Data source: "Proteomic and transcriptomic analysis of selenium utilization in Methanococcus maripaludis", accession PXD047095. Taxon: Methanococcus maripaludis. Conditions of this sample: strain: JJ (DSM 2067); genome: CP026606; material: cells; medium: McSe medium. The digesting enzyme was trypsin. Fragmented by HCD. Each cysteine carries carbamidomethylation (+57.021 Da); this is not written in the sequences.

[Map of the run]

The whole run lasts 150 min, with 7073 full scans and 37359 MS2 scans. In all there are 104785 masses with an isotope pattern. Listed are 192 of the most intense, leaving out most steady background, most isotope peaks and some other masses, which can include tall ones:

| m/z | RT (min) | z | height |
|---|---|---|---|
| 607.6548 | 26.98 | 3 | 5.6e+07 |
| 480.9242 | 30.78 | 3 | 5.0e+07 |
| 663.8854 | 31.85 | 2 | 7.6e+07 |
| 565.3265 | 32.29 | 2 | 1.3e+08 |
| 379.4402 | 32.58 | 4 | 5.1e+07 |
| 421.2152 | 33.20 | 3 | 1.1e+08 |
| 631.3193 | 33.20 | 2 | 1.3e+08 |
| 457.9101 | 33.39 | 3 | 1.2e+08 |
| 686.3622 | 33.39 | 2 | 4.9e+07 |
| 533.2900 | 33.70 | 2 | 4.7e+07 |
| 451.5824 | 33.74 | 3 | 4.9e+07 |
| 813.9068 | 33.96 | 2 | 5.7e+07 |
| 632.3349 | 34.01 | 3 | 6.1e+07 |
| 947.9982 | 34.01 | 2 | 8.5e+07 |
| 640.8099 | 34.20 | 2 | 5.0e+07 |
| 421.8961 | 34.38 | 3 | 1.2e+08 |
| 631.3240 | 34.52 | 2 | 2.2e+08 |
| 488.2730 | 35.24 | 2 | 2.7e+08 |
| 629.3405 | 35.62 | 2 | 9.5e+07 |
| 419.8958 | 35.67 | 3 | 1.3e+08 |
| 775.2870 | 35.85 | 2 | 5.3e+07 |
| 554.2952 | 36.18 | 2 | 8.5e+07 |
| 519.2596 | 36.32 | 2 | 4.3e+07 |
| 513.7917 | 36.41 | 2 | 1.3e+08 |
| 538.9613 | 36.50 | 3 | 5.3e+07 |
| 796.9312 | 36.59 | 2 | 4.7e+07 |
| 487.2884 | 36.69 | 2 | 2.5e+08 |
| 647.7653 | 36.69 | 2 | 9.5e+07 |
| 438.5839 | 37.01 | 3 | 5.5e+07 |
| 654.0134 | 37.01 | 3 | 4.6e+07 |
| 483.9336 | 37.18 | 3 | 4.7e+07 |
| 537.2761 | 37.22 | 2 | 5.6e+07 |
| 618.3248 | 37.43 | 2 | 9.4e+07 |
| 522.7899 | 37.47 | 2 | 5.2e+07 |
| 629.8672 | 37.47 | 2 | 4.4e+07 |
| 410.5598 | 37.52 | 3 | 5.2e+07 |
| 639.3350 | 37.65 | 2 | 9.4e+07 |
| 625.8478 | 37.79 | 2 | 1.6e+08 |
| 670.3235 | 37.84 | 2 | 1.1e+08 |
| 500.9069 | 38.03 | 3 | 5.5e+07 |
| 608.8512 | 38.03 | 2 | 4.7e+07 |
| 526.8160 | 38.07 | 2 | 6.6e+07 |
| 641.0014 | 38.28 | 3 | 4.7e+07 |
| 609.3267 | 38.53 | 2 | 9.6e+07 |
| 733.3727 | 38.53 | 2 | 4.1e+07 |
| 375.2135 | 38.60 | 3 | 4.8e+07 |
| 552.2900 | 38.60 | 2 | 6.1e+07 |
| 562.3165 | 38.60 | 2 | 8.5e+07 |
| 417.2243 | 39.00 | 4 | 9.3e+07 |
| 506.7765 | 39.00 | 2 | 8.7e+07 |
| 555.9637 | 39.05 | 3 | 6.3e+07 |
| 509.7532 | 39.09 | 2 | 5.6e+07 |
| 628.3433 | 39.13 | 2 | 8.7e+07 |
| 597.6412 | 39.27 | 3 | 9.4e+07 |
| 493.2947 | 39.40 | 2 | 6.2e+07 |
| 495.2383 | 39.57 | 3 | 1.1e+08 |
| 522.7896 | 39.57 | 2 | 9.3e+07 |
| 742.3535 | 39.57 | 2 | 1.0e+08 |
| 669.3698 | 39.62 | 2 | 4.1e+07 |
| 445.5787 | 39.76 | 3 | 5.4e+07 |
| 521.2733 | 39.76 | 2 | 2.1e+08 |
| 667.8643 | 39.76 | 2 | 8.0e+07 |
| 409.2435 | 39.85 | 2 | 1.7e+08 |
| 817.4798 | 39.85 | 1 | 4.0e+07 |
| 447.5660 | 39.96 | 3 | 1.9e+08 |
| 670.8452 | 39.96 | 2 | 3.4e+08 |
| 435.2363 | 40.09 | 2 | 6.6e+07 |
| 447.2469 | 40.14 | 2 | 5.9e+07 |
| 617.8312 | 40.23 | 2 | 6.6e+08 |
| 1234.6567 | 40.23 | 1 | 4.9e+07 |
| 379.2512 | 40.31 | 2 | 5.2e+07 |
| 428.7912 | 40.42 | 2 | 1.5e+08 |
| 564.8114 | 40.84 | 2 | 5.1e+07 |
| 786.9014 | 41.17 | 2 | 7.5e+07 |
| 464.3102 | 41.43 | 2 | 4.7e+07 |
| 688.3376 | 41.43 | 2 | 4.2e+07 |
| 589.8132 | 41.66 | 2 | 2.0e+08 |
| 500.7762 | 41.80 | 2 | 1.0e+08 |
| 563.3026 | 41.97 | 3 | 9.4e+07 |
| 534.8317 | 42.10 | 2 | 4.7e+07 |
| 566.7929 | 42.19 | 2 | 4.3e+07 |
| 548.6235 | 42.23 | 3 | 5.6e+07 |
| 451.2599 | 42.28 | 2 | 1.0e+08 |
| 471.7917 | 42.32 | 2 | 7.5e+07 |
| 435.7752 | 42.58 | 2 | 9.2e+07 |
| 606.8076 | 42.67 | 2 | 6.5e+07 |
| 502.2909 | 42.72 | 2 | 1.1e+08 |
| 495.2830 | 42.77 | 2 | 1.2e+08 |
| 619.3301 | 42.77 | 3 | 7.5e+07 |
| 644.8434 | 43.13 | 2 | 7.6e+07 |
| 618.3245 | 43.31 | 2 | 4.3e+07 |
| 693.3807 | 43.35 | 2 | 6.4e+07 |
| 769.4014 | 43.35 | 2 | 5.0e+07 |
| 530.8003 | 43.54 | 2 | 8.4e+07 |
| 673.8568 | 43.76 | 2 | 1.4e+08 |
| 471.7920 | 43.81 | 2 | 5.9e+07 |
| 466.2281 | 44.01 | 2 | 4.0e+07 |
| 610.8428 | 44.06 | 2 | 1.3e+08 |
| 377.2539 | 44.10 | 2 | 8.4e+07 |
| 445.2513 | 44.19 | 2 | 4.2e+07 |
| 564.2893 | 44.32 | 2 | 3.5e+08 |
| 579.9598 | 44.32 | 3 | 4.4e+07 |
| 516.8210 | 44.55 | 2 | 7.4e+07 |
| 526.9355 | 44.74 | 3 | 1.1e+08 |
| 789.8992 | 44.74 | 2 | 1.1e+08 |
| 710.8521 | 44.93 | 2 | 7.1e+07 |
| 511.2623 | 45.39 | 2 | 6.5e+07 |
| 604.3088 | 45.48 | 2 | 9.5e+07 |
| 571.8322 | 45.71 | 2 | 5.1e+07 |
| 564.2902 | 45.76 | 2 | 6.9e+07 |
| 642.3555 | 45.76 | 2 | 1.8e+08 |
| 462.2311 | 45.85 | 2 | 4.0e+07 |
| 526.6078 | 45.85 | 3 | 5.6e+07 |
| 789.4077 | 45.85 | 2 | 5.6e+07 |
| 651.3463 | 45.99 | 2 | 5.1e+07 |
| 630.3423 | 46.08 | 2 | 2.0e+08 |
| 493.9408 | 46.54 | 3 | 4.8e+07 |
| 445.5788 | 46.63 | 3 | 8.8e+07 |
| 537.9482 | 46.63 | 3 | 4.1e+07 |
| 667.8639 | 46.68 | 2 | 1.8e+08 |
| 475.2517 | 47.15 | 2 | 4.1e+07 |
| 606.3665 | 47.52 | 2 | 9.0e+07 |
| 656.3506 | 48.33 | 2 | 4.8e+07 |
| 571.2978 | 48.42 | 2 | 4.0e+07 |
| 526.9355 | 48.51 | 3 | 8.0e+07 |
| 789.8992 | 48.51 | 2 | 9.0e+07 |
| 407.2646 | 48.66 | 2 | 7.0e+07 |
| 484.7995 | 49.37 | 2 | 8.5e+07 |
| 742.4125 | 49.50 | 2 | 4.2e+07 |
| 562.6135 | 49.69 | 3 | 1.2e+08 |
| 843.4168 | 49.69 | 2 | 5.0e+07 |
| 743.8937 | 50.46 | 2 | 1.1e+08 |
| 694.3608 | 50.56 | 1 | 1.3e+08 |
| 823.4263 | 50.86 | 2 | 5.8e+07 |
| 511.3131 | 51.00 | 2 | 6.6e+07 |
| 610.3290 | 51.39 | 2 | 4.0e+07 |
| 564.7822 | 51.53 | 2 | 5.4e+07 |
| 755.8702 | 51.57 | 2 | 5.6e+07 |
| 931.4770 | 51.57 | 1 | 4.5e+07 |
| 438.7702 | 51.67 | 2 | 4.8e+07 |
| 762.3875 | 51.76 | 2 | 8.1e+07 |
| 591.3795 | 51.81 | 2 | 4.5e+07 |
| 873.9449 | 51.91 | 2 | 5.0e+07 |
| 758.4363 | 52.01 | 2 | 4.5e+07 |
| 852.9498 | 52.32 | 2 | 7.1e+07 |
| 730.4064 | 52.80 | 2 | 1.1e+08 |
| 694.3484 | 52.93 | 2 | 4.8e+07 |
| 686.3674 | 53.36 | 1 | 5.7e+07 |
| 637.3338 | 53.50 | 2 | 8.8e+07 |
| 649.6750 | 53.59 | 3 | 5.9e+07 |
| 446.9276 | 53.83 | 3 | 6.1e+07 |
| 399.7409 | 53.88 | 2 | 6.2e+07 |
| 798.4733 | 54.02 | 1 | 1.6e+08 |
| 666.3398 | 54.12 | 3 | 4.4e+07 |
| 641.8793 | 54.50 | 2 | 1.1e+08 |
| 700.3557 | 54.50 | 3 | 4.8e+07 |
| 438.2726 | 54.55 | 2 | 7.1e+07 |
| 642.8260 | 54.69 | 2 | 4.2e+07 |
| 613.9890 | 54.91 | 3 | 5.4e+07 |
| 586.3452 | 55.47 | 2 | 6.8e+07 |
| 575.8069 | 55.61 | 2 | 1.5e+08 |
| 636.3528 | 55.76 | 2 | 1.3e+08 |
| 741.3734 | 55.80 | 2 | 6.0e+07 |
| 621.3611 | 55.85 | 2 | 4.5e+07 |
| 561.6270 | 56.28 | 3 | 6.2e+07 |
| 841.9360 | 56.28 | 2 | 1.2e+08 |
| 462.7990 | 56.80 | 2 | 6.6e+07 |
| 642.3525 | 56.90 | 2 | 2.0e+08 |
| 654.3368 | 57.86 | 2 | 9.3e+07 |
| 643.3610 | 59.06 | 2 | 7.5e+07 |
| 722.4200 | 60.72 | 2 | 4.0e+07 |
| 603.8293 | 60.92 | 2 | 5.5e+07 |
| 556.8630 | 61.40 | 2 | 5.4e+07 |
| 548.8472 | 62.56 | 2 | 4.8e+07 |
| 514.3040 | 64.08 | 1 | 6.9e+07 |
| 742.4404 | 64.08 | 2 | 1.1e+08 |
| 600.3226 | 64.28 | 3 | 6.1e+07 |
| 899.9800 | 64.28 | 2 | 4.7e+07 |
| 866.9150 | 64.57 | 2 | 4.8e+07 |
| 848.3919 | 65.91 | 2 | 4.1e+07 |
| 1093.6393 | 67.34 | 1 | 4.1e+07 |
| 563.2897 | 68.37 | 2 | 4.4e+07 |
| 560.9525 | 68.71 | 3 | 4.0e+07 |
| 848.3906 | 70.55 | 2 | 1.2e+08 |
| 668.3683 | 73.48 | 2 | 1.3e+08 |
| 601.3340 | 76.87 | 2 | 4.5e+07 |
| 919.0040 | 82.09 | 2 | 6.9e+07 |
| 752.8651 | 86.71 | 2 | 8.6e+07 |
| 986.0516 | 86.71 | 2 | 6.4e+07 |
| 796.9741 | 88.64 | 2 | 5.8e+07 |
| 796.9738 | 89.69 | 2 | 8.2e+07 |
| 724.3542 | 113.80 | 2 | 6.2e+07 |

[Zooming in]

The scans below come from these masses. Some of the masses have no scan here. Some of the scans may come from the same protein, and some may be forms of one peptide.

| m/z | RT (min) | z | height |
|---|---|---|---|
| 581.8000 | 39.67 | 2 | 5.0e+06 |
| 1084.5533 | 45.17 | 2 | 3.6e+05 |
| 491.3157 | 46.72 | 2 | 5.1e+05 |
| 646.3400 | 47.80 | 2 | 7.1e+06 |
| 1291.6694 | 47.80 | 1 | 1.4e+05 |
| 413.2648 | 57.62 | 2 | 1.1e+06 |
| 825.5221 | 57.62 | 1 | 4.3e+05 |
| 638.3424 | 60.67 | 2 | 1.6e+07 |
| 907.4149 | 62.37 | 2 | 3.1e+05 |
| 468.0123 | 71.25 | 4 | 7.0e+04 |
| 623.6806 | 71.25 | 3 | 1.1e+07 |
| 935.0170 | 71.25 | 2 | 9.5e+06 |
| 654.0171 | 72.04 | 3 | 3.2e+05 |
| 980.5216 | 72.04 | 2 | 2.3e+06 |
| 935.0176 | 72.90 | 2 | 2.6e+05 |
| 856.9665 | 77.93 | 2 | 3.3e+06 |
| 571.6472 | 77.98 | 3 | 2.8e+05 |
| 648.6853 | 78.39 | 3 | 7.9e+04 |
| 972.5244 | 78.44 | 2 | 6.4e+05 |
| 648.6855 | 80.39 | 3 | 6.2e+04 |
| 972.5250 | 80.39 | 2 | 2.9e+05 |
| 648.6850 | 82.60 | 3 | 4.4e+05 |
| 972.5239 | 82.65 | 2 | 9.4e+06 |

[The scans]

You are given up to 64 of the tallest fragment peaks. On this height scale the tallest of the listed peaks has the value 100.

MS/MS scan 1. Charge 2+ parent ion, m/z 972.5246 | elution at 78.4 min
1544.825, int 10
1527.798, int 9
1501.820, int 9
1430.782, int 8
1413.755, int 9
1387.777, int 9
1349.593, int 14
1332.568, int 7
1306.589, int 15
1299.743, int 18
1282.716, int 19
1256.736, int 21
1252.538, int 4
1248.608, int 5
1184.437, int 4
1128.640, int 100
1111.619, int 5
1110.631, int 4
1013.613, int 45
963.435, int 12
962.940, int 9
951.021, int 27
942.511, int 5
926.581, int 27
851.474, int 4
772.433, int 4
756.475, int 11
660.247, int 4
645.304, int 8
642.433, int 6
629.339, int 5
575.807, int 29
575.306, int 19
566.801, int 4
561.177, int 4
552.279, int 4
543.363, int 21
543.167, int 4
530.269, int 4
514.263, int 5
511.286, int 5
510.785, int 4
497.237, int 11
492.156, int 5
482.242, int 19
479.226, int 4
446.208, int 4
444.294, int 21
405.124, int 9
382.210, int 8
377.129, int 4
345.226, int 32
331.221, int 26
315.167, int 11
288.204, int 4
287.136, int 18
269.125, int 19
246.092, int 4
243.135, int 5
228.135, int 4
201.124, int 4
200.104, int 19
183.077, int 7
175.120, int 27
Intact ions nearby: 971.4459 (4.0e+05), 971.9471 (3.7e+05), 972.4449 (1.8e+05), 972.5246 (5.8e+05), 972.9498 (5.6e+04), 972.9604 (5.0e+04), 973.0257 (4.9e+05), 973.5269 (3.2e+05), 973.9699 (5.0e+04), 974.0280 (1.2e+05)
Marked peaks: y(1) +R 175.12; y(2) +L 288.20; y(3) +G 345.23; y(4) +V 444.29; y(5) +V 543.36; y(6) +V 642.43; y(7) +N 756.48; y(9) +GL 926.58; y(10) +S 1013.61; y(11) +D 1128.64; y(12) +K[Carbamyl] 1299.74; y(13) +M 1430.78; y(14) +N 1544.83; b(2) +AQ 200.10; b(3) +S 287.14; b(5) +LN 514.26; b(6) +M 645.30; y(11)-H2O 1110.63; y(11)-NH3 1111.62; y(12)-NH3 1282.72; y(13)-NH3 1413.76; y(14)-NH3 1527.80; b(2)-NH3 183.08; b(3)-H2O 269.13; b(4)-H2O 382.21; b(5)-NH3 497.24; int. SL 201.12; int. LN 228.14; int. NM 246.09; int. SLN 315.17; int. SLNM 446.21
Candidate sequences:
- AQSLNMK[Carbamyl]DSGLNVVVGLR - 90%
From: Ketol-acid reductoisomerase (NADP(+)) (ilvC, Q6LZH4)

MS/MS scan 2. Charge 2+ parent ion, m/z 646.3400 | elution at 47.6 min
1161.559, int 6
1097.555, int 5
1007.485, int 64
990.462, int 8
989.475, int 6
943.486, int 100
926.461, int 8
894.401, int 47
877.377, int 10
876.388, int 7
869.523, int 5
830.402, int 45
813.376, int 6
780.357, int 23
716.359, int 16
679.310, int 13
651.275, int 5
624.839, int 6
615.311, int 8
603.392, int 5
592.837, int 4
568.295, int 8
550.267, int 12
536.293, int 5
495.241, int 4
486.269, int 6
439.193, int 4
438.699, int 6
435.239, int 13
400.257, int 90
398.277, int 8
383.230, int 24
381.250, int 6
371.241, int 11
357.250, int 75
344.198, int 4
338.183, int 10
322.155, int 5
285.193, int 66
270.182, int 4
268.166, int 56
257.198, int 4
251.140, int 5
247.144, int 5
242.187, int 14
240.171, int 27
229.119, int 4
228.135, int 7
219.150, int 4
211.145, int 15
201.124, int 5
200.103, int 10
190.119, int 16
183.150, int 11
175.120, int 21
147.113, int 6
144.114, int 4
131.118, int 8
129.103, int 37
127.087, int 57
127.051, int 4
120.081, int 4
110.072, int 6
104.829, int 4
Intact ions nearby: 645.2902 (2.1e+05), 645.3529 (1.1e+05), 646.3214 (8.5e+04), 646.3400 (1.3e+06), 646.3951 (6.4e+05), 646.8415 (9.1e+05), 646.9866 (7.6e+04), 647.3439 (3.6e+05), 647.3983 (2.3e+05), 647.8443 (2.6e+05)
Marked peaks: y(1) +R 175.12; y(2) +M[Oxidation] 322.16; y(3) +I 435.24; y(4) +D 550.27; y(5) +E 679.31; y(6) +T 780.36; y(7) +N 894.40; y(8) +L 1007.49; b(2) +IK[Carbamyl] 285.19; b(3) +L 398.28; y(3)-CH4SO 371.24; y(4)-CH4SO 486.27; y(5)-CH4SO 615.31; y(6)-CH4SO 716.36; y(7)-CH4SO 830.40; y(7)-H2O 876.39; y(7)-NH3 877.38; y(7)-H2O 2+ 438.70; y(7)-NH3 2+ 439.19; y(8)-CH4SO 943.49; y(8)-H2O 989.48; y(8)-NH3 990.46; y(8)-H2O 2+ 495.24; y(9)-NH3 1161.56; b(2)-NH3 268.17; b(3)-NH3 381.25; a(2) 257.20
Candidate sequences:
- IK[Carbamyl]LNTEDIM[Oxidation]R - 85%
From: Probable transcription termination protein NusA (nusA, A0A2L1CBV4)

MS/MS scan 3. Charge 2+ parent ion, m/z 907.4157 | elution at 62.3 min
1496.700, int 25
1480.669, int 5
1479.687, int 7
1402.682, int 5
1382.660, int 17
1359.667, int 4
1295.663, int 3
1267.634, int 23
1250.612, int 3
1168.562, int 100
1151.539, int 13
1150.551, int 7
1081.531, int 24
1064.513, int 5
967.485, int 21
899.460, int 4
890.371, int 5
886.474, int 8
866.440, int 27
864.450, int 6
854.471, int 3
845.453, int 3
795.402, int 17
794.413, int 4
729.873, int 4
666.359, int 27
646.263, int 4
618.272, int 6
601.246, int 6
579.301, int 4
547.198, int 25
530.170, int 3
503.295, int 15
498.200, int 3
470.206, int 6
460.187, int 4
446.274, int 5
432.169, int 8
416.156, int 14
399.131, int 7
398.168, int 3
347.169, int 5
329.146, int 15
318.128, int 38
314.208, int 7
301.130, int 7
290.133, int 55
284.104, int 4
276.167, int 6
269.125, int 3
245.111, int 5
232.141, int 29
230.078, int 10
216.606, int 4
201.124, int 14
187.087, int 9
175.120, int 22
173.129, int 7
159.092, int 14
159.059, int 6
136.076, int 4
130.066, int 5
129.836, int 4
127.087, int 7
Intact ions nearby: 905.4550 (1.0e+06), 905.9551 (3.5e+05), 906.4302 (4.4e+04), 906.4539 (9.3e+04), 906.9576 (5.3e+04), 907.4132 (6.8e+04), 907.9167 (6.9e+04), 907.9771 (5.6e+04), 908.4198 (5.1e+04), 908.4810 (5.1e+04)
Marked peaks: y(1) +R 175.12; y(2) +T 276.17; y(4) +GL 446.27; y(5) +G 503.30; y(6) +Y 666.36; y(7) +E 795.40; y(8) +A 866.44; y(9) +T 967.49; y(10) +N 1081.53; y(11) +S 1168.56; y(12) +V 1267.63; y(13) +D 1382.66; y(14) +N 1496.70; b(2) +MW 318.13; b(3) +N 432.17; b(4) +D 547.20; b(5) +V 646.26; y(10)-NH3 1064.51; y(11)-H2O 1150.55; y(11)-NH3 1151.54; y(12)-NH3 1250.61; y(14)-NH3 1479.69; b(4)-NH3 530.17; a(2) 290.13; a(5) 618.27; int. ND 230.08; int. WN 301.13; int. NDV 329.15; int. WND 416.16; imm. Y 136.08; imm. W 159.09
Candidate sequences:
- MWNDVSNTAEYGGLTR - 99%
From: Ketol-acid reductoisomerase (NADP(+)) (ilvC, Q6LZH4)

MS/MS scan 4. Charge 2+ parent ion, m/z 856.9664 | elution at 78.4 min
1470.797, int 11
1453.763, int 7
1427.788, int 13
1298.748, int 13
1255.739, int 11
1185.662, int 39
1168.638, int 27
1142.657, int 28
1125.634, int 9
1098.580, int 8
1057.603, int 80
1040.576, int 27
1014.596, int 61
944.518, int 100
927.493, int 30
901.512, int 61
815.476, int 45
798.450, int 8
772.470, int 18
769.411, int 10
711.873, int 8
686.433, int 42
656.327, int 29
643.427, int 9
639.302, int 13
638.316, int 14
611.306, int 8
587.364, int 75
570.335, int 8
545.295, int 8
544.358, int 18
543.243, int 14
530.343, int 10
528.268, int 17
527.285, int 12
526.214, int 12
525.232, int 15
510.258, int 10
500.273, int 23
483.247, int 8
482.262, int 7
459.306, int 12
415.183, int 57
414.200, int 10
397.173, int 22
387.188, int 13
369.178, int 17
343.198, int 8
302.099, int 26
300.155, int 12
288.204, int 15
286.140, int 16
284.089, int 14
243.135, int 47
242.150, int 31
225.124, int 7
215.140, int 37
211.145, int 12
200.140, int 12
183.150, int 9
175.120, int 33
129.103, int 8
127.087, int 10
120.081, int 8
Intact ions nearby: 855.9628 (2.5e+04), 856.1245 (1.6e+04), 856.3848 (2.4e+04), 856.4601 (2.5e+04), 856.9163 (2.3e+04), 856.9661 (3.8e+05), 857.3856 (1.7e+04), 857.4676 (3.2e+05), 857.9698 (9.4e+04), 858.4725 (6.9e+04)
Marked peaks: y(1) +R 175.12; y(2) +L 288.20; y(3) +K[Carbamyl] 459.31; y(4) +A 530.34; y(5) +G 587.36; y(6) +V 686.43; y(7) +E 815.48; y(8) +E 944.52; y(9) +I 1057.60; y(10) +Q 1185.66; y(11) +L 1298.75; y(13) +GD 1470.80; b(2) +LE 243.14; b(3) +G 300.16; b(4) +D 415.18; b(5) +L 528.27; b(6) +Q 656.33; b(7) +I 769.41; y(5)-NH3 570.34; y(7)-NH3 798.45; y(8)-NH3 927.49; y(9)-NH3 1040.58; y(10)-NH3 1168.64; y(13)-NH3 1453.76; b(2)-H2O 225.12; b(4)-H2O 397.17; b(5)-H2O 510.26; b(6)-H2O 638.32; b(6)-NH3 639.30; a(2) 215.14; a(4) 387.19; a(5) 500.27; int. LQ 242.15; int. EGD-H2O 284.09; int. GDL 286.14; int. EGD 302.10; int. GDLQ 414.20
Candidate sequences:
- LEGDLQIEEVGAK[Carbamyl]LR - 90%
From: Ketol-acid reductoisomerase (NADP(+)) (ilvC, Q6LZH4)

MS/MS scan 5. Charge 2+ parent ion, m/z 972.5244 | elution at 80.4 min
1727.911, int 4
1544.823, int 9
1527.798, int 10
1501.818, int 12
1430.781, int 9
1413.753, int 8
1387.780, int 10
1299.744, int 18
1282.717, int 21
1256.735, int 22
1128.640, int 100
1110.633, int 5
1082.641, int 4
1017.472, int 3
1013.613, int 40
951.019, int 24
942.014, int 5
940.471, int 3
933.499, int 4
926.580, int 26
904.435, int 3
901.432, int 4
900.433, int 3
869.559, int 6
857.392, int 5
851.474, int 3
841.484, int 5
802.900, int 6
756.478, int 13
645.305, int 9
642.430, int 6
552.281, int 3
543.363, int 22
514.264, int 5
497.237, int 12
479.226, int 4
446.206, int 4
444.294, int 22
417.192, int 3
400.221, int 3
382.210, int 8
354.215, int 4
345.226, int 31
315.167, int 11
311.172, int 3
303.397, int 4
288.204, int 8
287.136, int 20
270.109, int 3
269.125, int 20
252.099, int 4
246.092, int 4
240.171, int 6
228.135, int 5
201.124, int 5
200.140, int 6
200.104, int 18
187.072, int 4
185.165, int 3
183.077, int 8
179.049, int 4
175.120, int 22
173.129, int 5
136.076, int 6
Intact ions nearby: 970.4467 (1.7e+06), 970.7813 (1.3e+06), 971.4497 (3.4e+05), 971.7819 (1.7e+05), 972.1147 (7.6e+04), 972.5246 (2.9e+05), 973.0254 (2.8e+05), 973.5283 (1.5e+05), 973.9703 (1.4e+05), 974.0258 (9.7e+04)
Same precursor as scan 1, but 2 min later. The peaks in common include scan 1's y(6), y(7), y(9), y(10), y(11), y(12), y(13) and y(14).
Marked peaks: y(1) +R 175.12; y(2) +L 288.20; y(3) +G 345.23; y(4) +V 444.29; y(5) +V 543.36; y(6) +V 642.43; y(7) +N 756.48; y(8) +L 869.56; y(9) +G 926.58; y(10) +S 1013.61; y(11) +D 1128.64; y(12) +K[Carbamyl] 1299.74; y(13) +M 1430.78; y(14) +N 1544.82; b(2) +AQ 200.10; b(3) +S 287.14; b(4) +L 400.22; b(5) +N 514.26; b(6) +M 645.31; y(11)-H2O 1110.63; y(12)-NH3 1282.72; y(13)-NH3 1413.75; y(14)-NH3 1527.80; y(16)-NH3 1727.91; b(2)-NH3 183.08; b(3)-H2O 269.13; b(3)-NH3 270.11; b(4)-H2O 382.21; b(5)-NH3 497.24; int. SL-CO 173.13; int. LN-CO 200.14; int. SL 201.12; int. LN 228.14; int. NM 246.09; int. SLN 315.17; int. NMK[Carbamyl] 417.19; int. SLNM 446.21
Candidate sequences:
- AQSLNMK[Carbamyl]DSGLNVVVGLR - 90%
From: Ketol-acid reductoisomerase (NADP(+)) (ilvC, Q6LZH4)

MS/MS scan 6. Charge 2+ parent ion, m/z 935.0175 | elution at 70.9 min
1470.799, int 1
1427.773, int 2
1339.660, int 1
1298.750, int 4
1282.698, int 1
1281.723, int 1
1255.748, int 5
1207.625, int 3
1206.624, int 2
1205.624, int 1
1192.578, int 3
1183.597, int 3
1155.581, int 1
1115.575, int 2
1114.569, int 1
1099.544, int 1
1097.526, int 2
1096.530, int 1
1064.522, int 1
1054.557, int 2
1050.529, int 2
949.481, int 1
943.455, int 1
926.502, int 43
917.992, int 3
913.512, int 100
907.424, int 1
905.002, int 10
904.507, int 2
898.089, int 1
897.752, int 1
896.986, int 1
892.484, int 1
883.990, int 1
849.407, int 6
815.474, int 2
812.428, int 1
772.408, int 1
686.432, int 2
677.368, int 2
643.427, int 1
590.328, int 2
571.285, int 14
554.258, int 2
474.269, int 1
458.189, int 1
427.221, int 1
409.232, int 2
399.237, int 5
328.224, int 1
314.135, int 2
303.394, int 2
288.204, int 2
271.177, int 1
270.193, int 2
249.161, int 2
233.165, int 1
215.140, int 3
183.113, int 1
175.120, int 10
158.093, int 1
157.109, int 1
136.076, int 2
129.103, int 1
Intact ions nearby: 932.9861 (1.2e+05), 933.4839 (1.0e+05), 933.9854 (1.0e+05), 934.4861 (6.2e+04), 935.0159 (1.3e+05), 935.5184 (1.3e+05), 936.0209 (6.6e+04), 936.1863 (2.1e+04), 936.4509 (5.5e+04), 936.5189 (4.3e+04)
Compared with scan 4, the neutral mass is about 156.10 Da heavier. Shared peaks include scan 4's y(1), y(2), y(6), y(7), y(11) and y(13). Shifted by that mass: that scan's b(2) to 399.24 (b(3) here), b(4) to 571.29 (b(5) here), b(6) to 812.43 (b(7) here).
Marked peaks: y(1) +R 175.12; y(2) +L 288.20; y(6) 686.43; y(7) +E 815.47; y(11) 1298.75; y(13) +GD 1470.80; b(2) +RL 270.19; b(3) +E 399.24; b(5) +GD 571.29; b(7) +LQ 812.43; b(9) +IE 1054.56; b(10) +E 1183.60; y(1)-H2O 157.11; y(1)-NH3 158.09; y(2)-NH3 271.18; y(11)-NH3 1281.72; b(5)-NH3 554.26; prec-NH3 2+ 926.50
Candidate sequences:
- RLEGDLQIEEVGAK[Carbamyl]LR - 90%
From: Ketol-acid reductoisomerase (NADP(+)) (ilvC, Q6LZH4)

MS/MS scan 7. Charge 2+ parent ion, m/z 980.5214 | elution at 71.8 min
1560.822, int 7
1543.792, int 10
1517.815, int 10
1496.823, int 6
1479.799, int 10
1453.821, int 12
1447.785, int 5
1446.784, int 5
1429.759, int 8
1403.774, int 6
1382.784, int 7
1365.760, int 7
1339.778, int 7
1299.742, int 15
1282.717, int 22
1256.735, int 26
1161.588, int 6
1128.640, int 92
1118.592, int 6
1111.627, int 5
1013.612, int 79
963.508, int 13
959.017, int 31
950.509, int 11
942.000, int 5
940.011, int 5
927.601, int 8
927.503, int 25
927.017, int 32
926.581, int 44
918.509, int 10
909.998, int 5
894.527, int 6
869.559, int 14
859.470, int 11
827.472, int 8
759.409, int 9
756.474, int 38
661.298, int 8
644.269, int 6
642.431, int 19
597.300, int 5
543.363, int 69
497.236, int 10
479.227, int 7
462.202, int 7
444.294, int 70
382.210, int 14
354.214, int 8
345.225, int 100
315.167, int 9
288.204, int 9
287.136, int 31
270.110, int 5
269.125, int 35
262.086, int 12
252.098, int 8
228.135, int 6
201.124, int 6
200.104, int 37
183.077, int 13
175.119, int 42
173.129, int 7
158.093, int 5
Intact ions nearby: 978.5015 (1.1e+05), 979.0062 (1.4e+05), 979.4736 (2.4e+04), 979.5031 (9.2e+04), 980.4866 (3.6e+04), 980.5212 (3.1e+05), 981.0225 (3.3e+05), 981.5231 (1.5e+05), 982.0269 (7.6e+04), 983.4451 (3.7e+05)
Against scan 1, the neutral mass is about 15.99 Da heavier. Shared peaks include that scan's y(4), y(5), y(6), y(7), y(9), y(10), y(11) and y(12). Moved by the same mass: scan 1's b(6) to 661.30, y(13) to 1446.78, y(14) to 1560.82.
Marked peaks: y(1) +R 175.12; y(2) +L 288.20; y(3) +G 345.23; y(4) +V 444.29; y(5) +V 543.36; y(6) +V 642.43; y(7) +N 756.47; y(8) +L 869.56; y(9) +G 926.58; y(10) +S 1013.61; y(11) +D 1128.64; y(12) +K[Carbamyl] 1299.74; y(13) +M[Oxidation] 1446.78; y(14) +N 1560.82; b(2) +AQ 200.10; b(3) +S 287.14; b(6) +LNM[Oxidation] 661.30; y(1)-NH3 158.09; y(12)-NH3 1282.72; y(13)-CH4SO 1382.78; y(13)-NH3 1429.76; y(14)-CH4SO 1496.82; y(14)-NH3 1543.79; b(2)-NH3 183.08; b(3)-H2O 269.13; b(3)-NH3 270.11; b(4)-H2O 382.21; b(5)-NH3 497.24; b(6)-CH4SO 597.30; b(6)-NH3 644.27; int. SL-CO 173.13; int. SL 201.12; int. LN 228.14; int. NM[Oxidation] 262.09; int. SLN 315.17; int. SLNM[Oxidation] 462.20; y(13) 13C 1447.79
Candidate sequences:
- AQSLNM[Oxidation]K[Carbamyl]DSGLNVVVGLR - 90%
From: Ketol-acid reductoisomerase (NADP(+)) (ilvC, Q6LZH4)

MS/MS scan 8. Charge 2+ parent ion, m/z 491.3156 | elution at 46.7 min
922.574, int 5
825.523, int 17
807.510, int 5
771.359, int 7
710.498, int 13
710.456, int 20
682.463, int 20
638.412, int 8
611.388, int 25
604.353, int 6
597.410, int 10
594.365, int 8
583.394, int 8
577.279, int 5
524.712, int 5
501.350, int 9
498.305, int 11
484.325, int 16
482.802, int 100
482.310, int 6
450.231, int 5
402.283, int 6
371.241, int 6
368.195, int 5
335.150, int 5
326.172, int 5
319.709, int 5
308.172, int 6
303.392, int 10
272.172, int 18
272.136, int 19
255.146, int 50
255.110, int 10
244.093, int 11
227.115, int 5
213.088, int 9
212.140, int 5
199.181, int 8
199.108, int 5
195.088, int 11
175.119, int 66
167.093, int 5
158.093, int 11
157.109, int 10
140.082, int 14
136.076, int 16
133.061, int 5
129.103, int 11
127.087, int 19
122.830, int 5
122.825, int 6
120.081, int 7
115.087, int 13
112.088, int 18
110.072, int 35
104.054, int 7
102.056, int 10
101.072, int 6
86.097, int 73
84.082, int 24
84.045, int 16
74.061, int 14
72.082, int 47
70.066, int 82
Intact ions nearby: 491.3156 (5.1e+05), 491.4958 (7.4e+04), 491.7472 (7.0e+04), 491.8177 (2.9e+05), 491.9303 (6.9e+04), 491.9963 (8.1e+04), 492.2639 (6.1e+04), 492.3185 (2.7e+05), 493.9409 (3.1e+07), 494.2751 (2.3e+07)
Marked peaks: y(1) +R 175.12; y(2) +P 272.17; y(3) +V 371.24; y(4) +I 484.33; y(5) +I 597.41; y(6) +L 710.50; y(7) +D 825.52; b(2) +RD 272.14; b(4) +LI 498.31; b(5) +I 611.39; b(6) +V 710.46; b(7) +P 807.51; y(1)-H2O 157.11; y(1)-NH3 158.09; y(2)-NH3 255.15; b(2)-NH3 255.11; b(3)-NH3 368.20; b(5)-NH3 594.37; a(5) 583.39; a(6) 682.46; prec-H2O 2+ 482.31; prec-NH3 2+ 482.80; imm. P 70.07; imm. V 72.08; imm. L/I 86.10; imm. R-NH3 112.09
Candidate sequences:
- RDLIIVPR - 99%
From: Flavin prenyltransferase UbiX (ubiX, A0A7J9S4G3)

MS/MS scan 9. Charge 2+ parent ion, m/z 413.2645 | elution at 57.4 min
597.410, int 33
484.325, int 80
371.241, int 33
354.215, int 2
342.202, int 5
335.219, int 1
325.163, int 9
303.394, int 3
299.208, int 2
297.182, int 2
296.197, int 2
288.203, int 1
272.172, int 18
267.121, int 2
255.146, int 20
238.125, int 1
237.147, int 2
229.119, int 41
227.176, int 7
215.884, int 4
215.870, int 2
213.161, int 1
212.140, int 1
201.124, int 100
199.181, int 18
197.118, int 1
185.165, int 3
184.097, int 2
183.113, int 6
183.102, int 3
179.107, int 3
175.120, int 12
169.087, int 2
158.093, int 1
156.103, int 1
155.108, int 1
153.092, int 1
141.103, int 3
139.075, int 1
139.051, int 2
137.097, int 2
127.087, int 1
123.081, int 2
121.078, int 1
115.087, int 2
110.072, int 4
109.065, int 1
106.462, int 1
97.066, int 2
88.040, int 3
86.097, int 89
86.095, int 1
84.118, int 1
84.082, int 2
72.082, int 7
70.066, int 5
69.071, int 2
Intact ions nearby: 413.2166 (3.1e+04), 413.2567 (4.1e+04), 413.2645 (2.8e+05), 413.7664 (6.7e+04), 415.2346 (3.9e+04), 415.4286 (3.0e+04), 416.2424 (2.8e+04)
Relative to scan 8, this peptide measures about 156.10 Da lighter. Recurring here: that scan's y(1), y(2), y(3), y(4) and y(5). Shifted by that mass: scan 8's b(4) to 342.20 (b(3) here).
Marked peaks: y(1) +R 175.12; y(2) +P 272.17; y(3) +V 371.24; y(4) +I 484.33; y(5) +I 597.41; y(5) 2+ 299.21; b(2) +DL 229.12; b(3) +I 342.20; y(1)-NH3 158.09; y(2)-NH3 255.15; y(3)-NH3 354.22; a(1) 88.04; a(2) 201.12; int. IV-CO 185.17; int. LI-CO 199.18; int. IV 213.16; int. LI 227.18; imm. P 70.07; imm. V 72.08; imm. L/I 86.10
Candidate sequences:
- DLIIVPR - 99%
From: Flavin prenyltransferase UbiX (ubiX, A0A7J9S4G3)

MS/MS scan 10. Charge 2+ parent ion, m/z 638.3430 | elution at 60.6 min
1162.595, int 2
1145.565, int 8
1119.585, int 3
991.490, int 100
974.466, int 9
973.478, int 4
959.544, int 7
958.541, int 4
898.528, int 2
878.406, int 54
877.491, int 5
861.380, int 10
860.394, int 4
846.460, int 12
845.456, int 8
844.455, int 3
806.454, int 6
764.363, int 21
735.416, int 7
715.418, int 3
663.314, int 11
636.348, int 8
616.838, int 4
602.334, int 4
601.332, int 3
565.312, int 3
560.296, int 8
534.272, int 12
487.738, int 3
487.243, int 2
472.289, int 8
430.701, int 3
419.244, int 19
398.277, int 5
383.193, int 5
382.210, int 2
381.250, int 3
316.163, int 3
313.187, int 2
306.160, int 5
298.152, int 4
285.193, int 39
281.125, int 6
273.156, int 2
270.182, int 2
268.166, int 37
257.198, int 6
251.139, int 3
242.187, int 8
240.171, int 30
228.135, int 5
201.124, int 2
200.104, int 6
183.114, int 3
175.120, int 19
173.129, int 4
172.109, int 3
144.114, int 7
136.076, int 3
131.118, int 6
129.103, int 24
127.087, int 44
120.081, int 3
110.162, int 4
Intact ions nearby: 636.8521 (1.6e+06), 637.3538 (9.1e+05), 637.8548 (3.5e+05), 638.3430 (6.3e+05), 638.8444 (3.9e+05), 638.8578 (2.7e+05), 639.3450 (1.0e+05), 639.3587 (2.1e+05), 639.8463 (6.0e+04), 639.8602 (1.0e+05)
Compared with scan 2, this peptide measures about 15.99 Da lighter. Recurring here: that scan's b(2), b(3) and y(1). Shifted by that mass: scan 2's y(2) to 306.16, y(3) to 419.24, y(4) to 534.27, y(5) to 663.31, y(6) to 764.36.
Marked peaks: y(1) +R 175.12; y(2) +M 306.16; y(3) +I 419.24; y(4) +D 534.27; y(5) +E 663.31; y(6) +T 764.36; y(7) +N 878.41; y(8) +L 991.49; y(9) +K[Carbamyl] 1162.60; b(2) +IK[Carbamyl] 285.19; b(3) +L 398.28; y(7)-H2O 860.39; y(7)-NH3 861.38; y(7)-H2O 2+ 430.70; y(8)-H2O 973.48; y(8)-NH3 974.47; y(8)-H2O 2+ 487.24; y(8)-NH3 2+ 487.74; y(9)-NH3 1145.57; b(2)-NH3 268.17; b(3)-NH3 381.25; a(2) 257.20; int. LN 228.14
Candidate sequences:
- IK[Carbamyl]LNTEDIMR - 75%
- [Carbamyl]-IKLNTEDIMR - 10%
Localization is not certain.
From: Probable transcription termination protein NusA (nusA, A0A2L1CBV4)

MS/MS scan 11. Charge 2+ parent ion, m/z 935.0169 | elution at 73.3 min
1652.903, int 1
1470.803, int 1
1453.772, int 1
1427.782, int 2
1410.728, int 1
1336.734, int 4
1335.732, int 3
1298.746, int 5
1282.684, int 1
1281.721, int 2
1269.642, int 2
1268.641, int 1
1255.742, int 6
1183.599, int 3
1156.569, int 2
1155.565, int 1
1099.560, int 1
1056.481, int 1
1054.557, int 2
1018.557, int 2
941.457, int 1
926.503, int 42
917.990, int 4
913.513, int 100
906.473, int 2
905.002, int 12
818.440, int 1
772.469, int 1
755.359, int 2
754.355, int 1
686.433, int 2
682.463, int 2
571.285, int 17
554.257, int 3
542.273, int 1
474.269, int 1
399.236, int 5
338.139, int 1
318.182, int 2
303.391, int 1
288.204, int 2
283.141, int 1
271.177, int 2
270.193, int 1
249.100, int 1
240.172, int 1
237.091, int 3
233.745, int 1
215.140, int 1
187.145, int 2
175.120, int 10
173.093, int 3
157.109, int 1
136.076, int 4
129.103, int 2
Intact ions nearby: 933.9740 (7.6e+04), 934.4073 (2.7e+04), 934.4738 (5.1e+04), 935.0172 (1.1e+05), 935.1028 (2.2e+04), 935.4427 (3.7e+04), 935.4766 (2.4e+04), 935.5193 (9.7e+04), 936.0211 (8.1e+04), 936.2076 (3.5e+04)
The same precursor as scan 6, but 2 min later. Recurring here: scan 6's b(5), b(9), b(10), y(1), y(2), y(6), y(11) and y(13).
Marked peaks: y(1) +R 175.12; y(2) +L 288.20; y(6) 686.43; y(11) 1298.75; y(13) +GD 1470.80; b(2) +RL 270.19; b(3) +E 399.24; b(5) +GD 571.29; b(9) 1054.56; b(10) +E 1183.60; b(13) +VGA 1410.73; y(1)-H2O 157.11; y(2)-NH3 271.18; y(11)-NH3 1281.72; y(13)-NH3 1453.77; b(5)-NH3 554.26; prec-NH3 2+ 926.50
Candidate sequences:
- RLEGDLQIEEVGAK[Carbamyl]LR - 90%
From: Ketol-acid reductoisomerase (NADP(+)) (ilvC, Q6LZH4)

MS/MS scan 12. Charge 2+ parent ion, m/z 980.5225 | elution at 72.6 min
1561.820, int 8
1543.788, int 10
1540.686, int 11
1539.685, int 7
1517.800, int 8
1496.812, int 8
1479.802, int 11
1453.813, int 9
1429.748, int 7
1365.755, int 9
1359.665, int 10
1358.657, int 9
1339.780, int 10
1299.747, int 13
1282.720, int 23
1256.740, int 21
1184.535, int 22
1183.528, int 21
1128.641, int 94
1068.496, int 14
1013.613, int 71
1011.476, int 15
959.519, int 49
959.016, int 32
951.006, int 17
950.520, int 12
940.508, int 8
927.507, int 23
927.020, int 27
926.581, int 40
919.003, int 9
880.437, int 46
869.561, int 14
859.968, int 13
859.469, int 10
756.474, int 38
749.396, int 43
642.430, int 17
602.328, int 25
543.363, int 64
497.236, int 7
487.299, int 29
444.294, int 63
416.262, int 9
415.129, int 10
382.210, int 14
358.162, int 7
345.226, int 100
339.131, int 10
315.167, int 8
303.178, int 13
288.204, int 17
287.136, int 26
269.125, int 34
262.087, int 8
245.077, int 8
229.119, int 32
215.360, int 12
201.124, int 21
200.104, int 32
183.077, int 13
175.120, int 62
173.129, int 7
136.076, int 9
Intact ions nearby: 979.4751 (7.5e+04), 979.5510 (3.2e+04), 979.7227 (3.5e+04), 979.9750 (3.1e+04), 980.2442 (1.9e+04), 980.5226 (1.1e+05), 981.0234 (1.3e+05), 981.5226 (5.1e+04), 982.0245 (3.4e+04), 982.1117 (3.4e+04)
The same precursor as scan 7. The peaks in common include scan 7's y(5), y(6), y(7), y(8), y(9), y(10), y(11) and y(12).
Marked peaks: y(1) +R 175.12; y(2) +L 288.20; y(3) +G 345.23; y(4) +V 444.29; y(5) +V 543.36; y(6) +V 642.43; y(7) +N 756.47; y(8) +L 869.56; y(9) +G 926.58; y(10) +S 1013.61; y(11) +D 1128.64; y(12) +K[Carbamyl] 1299.75; b(2) +AQ 200.10; b(3) +S 287.14; y(12)-NH3 1282.72; y(13)-NH3 1429.75; y(14)-NH3 1543.79; b(2)-NH3 183.08; b(3)-H2O 269.13; b(4)-H2O 382.21; b(5)-NH3 497.24; int. SL-CO 173.13; int. SL 201.12; int. NM[Oxidation] 262.09; int. SLN 315.17
Candidate sequences:
- AQSLNM[Oxidation]K[Carbamyl]DSGLNVVVGLR - 90%
From: Ketol-acid reductoisomerase (NADP(+)) (ilvC, Q6LZH4)

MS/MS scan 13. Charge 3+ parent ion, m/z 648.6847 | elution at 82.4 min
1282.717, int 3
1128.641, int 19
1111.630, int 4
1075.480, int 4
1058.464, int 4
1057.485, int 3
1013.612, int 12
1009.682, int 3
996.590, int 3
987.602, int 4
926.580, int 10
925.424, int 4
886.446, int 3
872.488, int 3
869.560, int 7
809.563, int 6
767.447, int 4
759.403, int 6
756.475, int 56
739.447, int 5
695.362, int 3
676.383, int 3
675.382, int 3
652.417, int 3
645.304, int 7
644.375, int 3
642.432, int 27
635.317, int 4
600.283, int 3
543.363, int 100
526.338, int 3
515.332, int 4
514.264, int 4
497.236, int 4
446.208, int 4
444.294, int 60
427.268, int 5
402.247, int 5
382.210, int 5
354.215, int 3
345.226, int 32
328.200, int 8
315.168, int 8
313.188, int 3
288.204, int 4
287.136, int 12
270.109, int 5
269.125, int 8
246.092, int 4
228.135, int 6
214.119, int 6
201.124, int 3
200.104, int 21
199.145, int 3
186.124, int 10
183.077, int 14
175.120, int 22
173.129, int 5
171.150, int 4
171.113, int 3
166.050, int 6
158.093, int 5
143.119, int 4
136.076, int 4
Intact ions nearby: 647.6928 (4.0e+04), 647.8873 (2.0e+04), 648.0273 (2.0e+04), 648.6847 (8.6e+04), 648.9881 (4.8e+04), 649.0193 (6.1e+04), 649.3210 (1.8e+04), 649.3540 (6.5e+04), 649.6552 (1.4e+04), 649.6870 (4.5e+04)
Same neutral mass as scan 5, at another charge, but 2 min later. Recurring here: that scan's y(4), y(5), y(6), y(7), y(8), y(9), y(10) and y(11).
Marked peaks: y(1) +R 175.12; y(2) +L 288.20; y(3) +G 345.23; y(4) +V 444.29; y(5) +V 543.36; y(6) +V 642.43; y(7) +N 756.48; y(8) +L 869.56; y(9) +G 926.58; y(10) +S 1013.61; y(11) +D 1128.64; b(2) +AQ 200.10; b(3) +S 287.14; b(5) +LN 514.26; b(6) +M 645.30; b(10) 1075.48; y(1)-NH3 158.09; y(3)-NH3 328.20; y(4)-NH3 427.27; y(5)-NH3 526.34; y(7)-NH3 739.45; y(10)-NH3 996.59; y(12)-NH3 1282.72; b(2)-NH3 183.08; b(3)-H2O 269.13; b(3)-NH3 270.11; b(4)-H2O 382.21; b(5)-NH3 497.24; b(10)-H2O 1057.49; b(10)-NH3 1058.46; int. GL-CO 143.12; int. GL 171.11; int. VV-CO 171.15; int. SL-CO 173.13; int. NV-CO 186.12; int. VV 199.15; int. SL 201.12; int. NV 214.12; int. LN 228.14; int. NM 246.09; int. NVV 313.19; int. SLN 315.17; int. SLNM 446.21
Candidate sequences:
- AQSLNMK[Carbamyl]DSGLNVVVGLR - 90%
From: Ketol-acid reductoisomerase (NADP(+)) (ilvC, Q6LZH4)

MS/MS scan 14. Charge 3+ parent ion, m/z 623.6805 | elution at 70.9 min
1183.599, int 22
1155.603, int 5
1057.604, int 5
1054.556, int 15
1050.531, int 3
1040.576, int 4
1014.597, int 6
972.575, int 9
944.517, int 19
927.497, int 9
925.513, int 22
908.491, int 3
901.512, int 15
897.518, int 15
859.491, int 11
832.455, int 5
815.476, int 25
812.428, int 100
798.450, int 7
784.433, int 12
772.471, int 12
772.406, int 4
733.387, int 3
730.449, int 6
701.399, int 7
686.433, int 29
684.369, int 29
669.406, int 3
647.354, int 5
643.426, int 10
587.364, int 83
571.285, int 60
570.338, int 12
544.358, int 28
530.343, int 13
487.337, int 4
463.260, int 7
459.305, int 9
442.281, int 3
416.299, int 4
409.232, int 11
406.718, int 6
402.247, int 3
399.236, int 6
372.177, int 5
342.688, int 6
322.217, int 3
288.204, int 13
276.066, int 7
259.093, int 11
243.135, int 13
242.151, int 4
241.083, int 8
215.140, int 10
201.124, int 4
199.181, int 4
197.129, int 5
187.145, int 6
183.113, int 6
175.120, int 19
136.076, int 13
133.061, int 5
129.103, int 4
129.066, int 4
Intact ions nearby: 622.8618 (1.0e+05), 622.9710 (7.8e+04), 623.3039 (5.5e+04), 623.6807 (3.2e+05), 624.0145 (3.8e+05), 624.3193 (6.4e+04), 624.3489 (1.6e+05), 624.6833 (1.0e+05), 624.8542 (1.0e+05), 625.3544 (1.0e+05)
The same neutral mass as scan 11, at another charge, but 2 min earlier. The peaks in common include that scan's b(3), b(5), b(9), b(10), y(1), y(2) and y(6).
Marked peaks: y(1) +R 175.12; y(2) +L 288.20; y(3) +K[Carbamyl] 459.31; y(4) +A 530.34; y(5) +G 587.36; y(6) +V 686.43; y(7) +E 815.48; y(8) +E 944.52; y(9) +I 1057.60; b(3) +RLE 399.24; b(5) +GD 571.29; b(6) +L 684.37; b(6) 2+ 342.69; b(7) +Q 812.43; b(7) 2+ 406.72; b(8) +I 925.51; b(8) 2+ 463.26; b(9) +E 1054.56; b(10) +E 1183.60; y(3)-NH3 442.28; y(5)-NH3 570.34; y(6)-NH3 669.41; y(7)-NH3 798.45; y(8)-NH3 927.50; y(9)-NH3 1040.58; b(8)-NH3 908.49; a(7) 784.43; a(8) 897.52; a(10) 1155.60; int. GA 129.07; int. LE-CO 215.14; int. EE-H2O 241.08; int. LQ 242.15; int. LE 243.14; int. EE 259.09; int. IEE 372.18
Candidate sequences:
- RLEGDLQIEEVGAK[Carbamyl]LR - 90%
From: Ketol-acid reductoisomerase (NADP(+)) (ilvC, Q6LZH4)

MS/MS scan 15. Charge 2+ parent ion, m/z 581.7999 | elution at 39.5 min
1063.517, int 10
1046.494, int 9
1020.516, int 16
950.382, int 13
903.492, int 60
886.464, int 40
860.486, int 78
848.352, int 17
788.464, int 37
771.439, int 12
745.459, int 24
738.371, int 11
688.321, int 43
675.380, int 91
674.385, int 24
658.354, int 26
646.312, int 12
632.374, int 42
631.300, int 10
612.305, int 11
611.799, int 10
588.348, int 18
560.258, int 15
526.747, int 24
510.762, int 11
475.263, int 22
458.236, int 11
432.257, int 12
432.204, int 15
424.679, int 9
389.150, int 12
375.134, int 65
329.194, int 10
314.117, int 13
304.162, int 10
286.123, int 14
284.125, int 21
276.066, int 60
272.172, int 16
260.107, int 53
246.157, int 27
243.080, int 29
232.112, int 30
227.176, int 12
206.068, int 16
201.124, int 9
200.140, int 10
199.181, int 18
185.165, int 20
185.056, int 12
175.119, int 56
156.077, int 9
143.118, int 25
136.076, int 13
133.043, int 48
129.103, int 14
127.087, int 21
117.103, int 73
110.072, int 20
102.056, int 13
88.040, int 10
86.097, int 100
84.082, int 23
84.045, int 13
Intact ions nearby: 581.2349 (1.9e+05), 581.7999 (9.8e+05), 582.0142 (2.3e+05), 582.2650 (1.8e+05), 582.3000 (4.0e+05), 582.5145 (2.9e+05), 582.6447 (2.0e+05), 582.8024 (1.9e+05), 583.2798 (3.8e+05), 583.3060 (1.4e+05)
Marked peaks: y(1) +R 175.12; y(2) +E 304.16; y(3) +K[Carbamyl] 475.26; y(4) +L 588.35; y(5) +S 675.38; y(6) +I 788.46; y(7) +D 903.49; y(8) +C 1063.52; b(2) +VC 260.11; b(3) +D 375.13; y(3)-NH3 458.24; y(5)-NH3 658.35; y(6)-NH3 771.44; y(7)-NH3 886.46; y(8)-NH3 1046.49; a(2) 232.11; int. IS 201.12; int. CD 276.07; int. CDI 389.15; imm. E-H2O 84.05; imm. L/I 86.10; imm. D 88.04; imm. E 102.06; imm. C(cam) 133.04
Candidate sequences:
- VCDISLK[Carbamyl]ER - 90%
From: Flavin prenyltransferase UbiX (ubiX, A0A7J9S4G3)

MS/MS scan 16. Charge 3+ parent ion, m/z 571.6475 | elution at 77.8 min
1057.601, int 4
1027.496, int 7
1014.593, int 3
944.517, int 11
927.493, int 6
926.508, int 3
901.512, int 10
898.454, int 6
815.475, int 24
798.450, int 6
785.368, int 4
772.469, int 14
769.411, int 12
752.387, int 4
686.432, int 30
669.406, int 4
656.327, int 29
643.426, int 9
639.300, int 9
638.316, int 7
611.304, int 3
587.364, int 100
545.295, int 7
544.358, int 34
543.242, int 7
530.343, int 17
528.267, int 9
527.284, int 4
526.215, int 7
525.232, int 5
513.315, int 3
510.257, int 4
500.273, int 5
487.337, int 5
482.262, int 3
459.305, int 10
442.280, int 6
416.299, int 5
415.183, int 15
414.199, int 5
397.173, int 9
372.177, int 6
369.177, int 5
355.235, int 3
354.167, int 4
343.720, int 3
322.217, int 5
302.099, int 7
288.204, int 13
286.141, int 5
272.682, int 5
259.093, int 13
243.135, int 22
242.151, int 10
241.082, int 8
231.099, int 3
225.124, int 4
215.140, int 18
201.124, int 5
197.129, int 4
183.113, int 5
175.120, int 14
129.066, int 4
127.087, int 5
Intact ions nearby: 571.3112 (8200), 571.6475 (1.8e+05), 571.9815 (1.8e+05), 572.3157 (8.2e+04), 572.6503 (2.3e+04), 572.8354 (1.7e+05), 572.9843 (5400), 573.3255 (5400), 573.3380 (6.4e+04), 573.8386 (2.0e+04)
Same neutral mass as scan 4, at another charge. Recurring here: that scan's y(2), y(3), y(4), y(5), y(6), y(7), y(8) and y(9).
Marked peaks: y(1) +R 175.12; y(2) +L 288.20; y(3) +K[Carbamyl] 459.31; y(4) +A 530.34; y(5) +G 587.36; y(6) +V 686.43; y(6) 2+ 343.72; y(7) +E 815.48; y(8) +E 944.52; y(9) +I 1057.60; b(2) +LE 243.14; b(4) +GD 415.18; b(5) +L 528.27; b(6) +Q 656.33; b(7) +I 769.41; b(8) +E 898.45; b(9) +E 1027.50; y(3)-NH3 442.28; y(4)-NH3 513.32; y(6)-NH3 669.41; y(7)-NH3 798.45; y(8)-H2O 926.51; y(8)-NH3 927.49; b(2)-H2O 225.12; b(4)-H2O 397.17; b(5)-H2O 510.26; b(6)-H2O 638.32; b(6)-NH3 639.30; b(7)-NH3 752.39; a(2) 215.14; a(5) 500.27; int. GA 129.07; int. EE-CO 231.10; int. EE-H2O 241.08; int. LQ 242.15; int. EE 259.09; int. GDL 286.14; int. EGD 302.10; int. IEE-H2O 354.17; int. LQI 355.24; int. IEE 372.18; int. GDLQ 414.20
Candidate sequences:
- LEGDLQIEEVGAK[Carbamyl]LR - 90%
From: Ketol-acid reductoisomerase (NADP(+)) (ilvC, Q6LZH4)

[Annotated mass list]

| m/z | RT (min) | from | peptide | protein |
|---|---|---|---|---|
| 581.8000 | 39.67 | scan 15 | VCDISLK[Carbamyl]ER | ubiX |
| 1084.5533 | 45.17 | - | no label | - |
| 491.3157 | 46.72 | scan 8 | RDLIIVPR | ubiX |
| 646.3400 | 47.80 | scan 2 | IK[Carbamyl]LNTEDIM[Oxidation]R | nusA |
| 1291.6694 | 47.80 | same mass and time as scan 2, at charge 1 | IK[Carbamyl]LNTEDIM[Oxidation]R | nusA |
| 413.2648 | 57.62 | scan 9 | DLIIVPR | ubiX |
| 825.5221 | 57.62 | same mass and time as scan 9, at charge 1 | DLIIVPR | ubiX |
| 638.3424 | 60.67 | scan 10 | IK[Carbamyl]LNTEDIMR (site uncertain) | nusA |
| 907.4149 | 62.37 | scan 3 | MWNDVSNTAEYGGLTR | ilvC |
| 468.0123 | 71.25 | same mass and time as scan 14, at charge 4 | RLEGDLQIEEVGAK[Carbamyl]LR | ilvC |
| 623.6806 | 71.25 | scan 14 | RLEGDLQIEEVGAK[Carbamyl]LR | ilvC |
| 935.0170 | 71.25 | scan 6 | RLEGDLQIEEVGAK[Carbamyl]LR | ilvC |
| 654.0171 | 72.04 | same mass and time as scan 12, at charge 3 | AQSLNM[Oxidation]K[Carbamyl]DSGLNVVVGLR | ilvC |
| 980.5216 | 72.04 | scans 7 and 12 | AQSLNM[Oxidation]K[Carbamyl]DSGLNVVVGLR | ilvC |
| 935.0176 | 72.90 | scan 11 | RLEGDLQIEEVGAK[Carbamyl]LR | ilvC |
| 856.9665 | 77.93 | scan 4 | LEGDLQIEEVGAK[Carbamyl]LR | ilvC |
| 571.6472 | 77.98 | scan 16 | LEGDLQIEEVGAK[Carbamyl]LR | ilvC |
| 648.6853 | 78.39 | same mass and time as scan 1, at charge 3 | AQSLNMK[Carbamyl]DSGLNVVVGLR | ilvC |
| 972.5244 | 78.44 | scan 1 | AQSLNMK[Carbamyl]DSGLNVVVGLR | ilvC |
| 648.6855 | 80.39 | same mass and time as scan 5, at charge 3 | AQSLNMK[Carbamyl]DSGLNVVVGLR | ilvC |
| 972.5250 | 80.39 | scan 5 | AQSLNMK[Carbamyl]DSGLNVVVGLR | ilvC |
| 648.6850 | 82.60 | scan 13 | AQSLNMK[Carbamyl]DSGLNVVVGLR | ilvC |
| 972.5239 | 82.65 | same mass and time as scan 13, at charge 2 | AQSLNMK[Carbamyl]DSGLNVVVGLR | ilvC |

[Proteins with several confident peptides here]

- Scans 1, 3, 4, 5, 6, 7, 11, 12, 13, 14 and 16: 4 peptides of Ketol-acid reductoisomerase (NADP(+)) (ilvC, Q6LZH4). These scans cover residues 30-47, 246-261 and 306-321 of its 330 residues.
- Scans 8, 9 and 15: 3 peptides of Flavin prenyltransferase UbiX (ubiX, A0A7J9S4G3). These scans cover residues 106-122 of its 185 residues.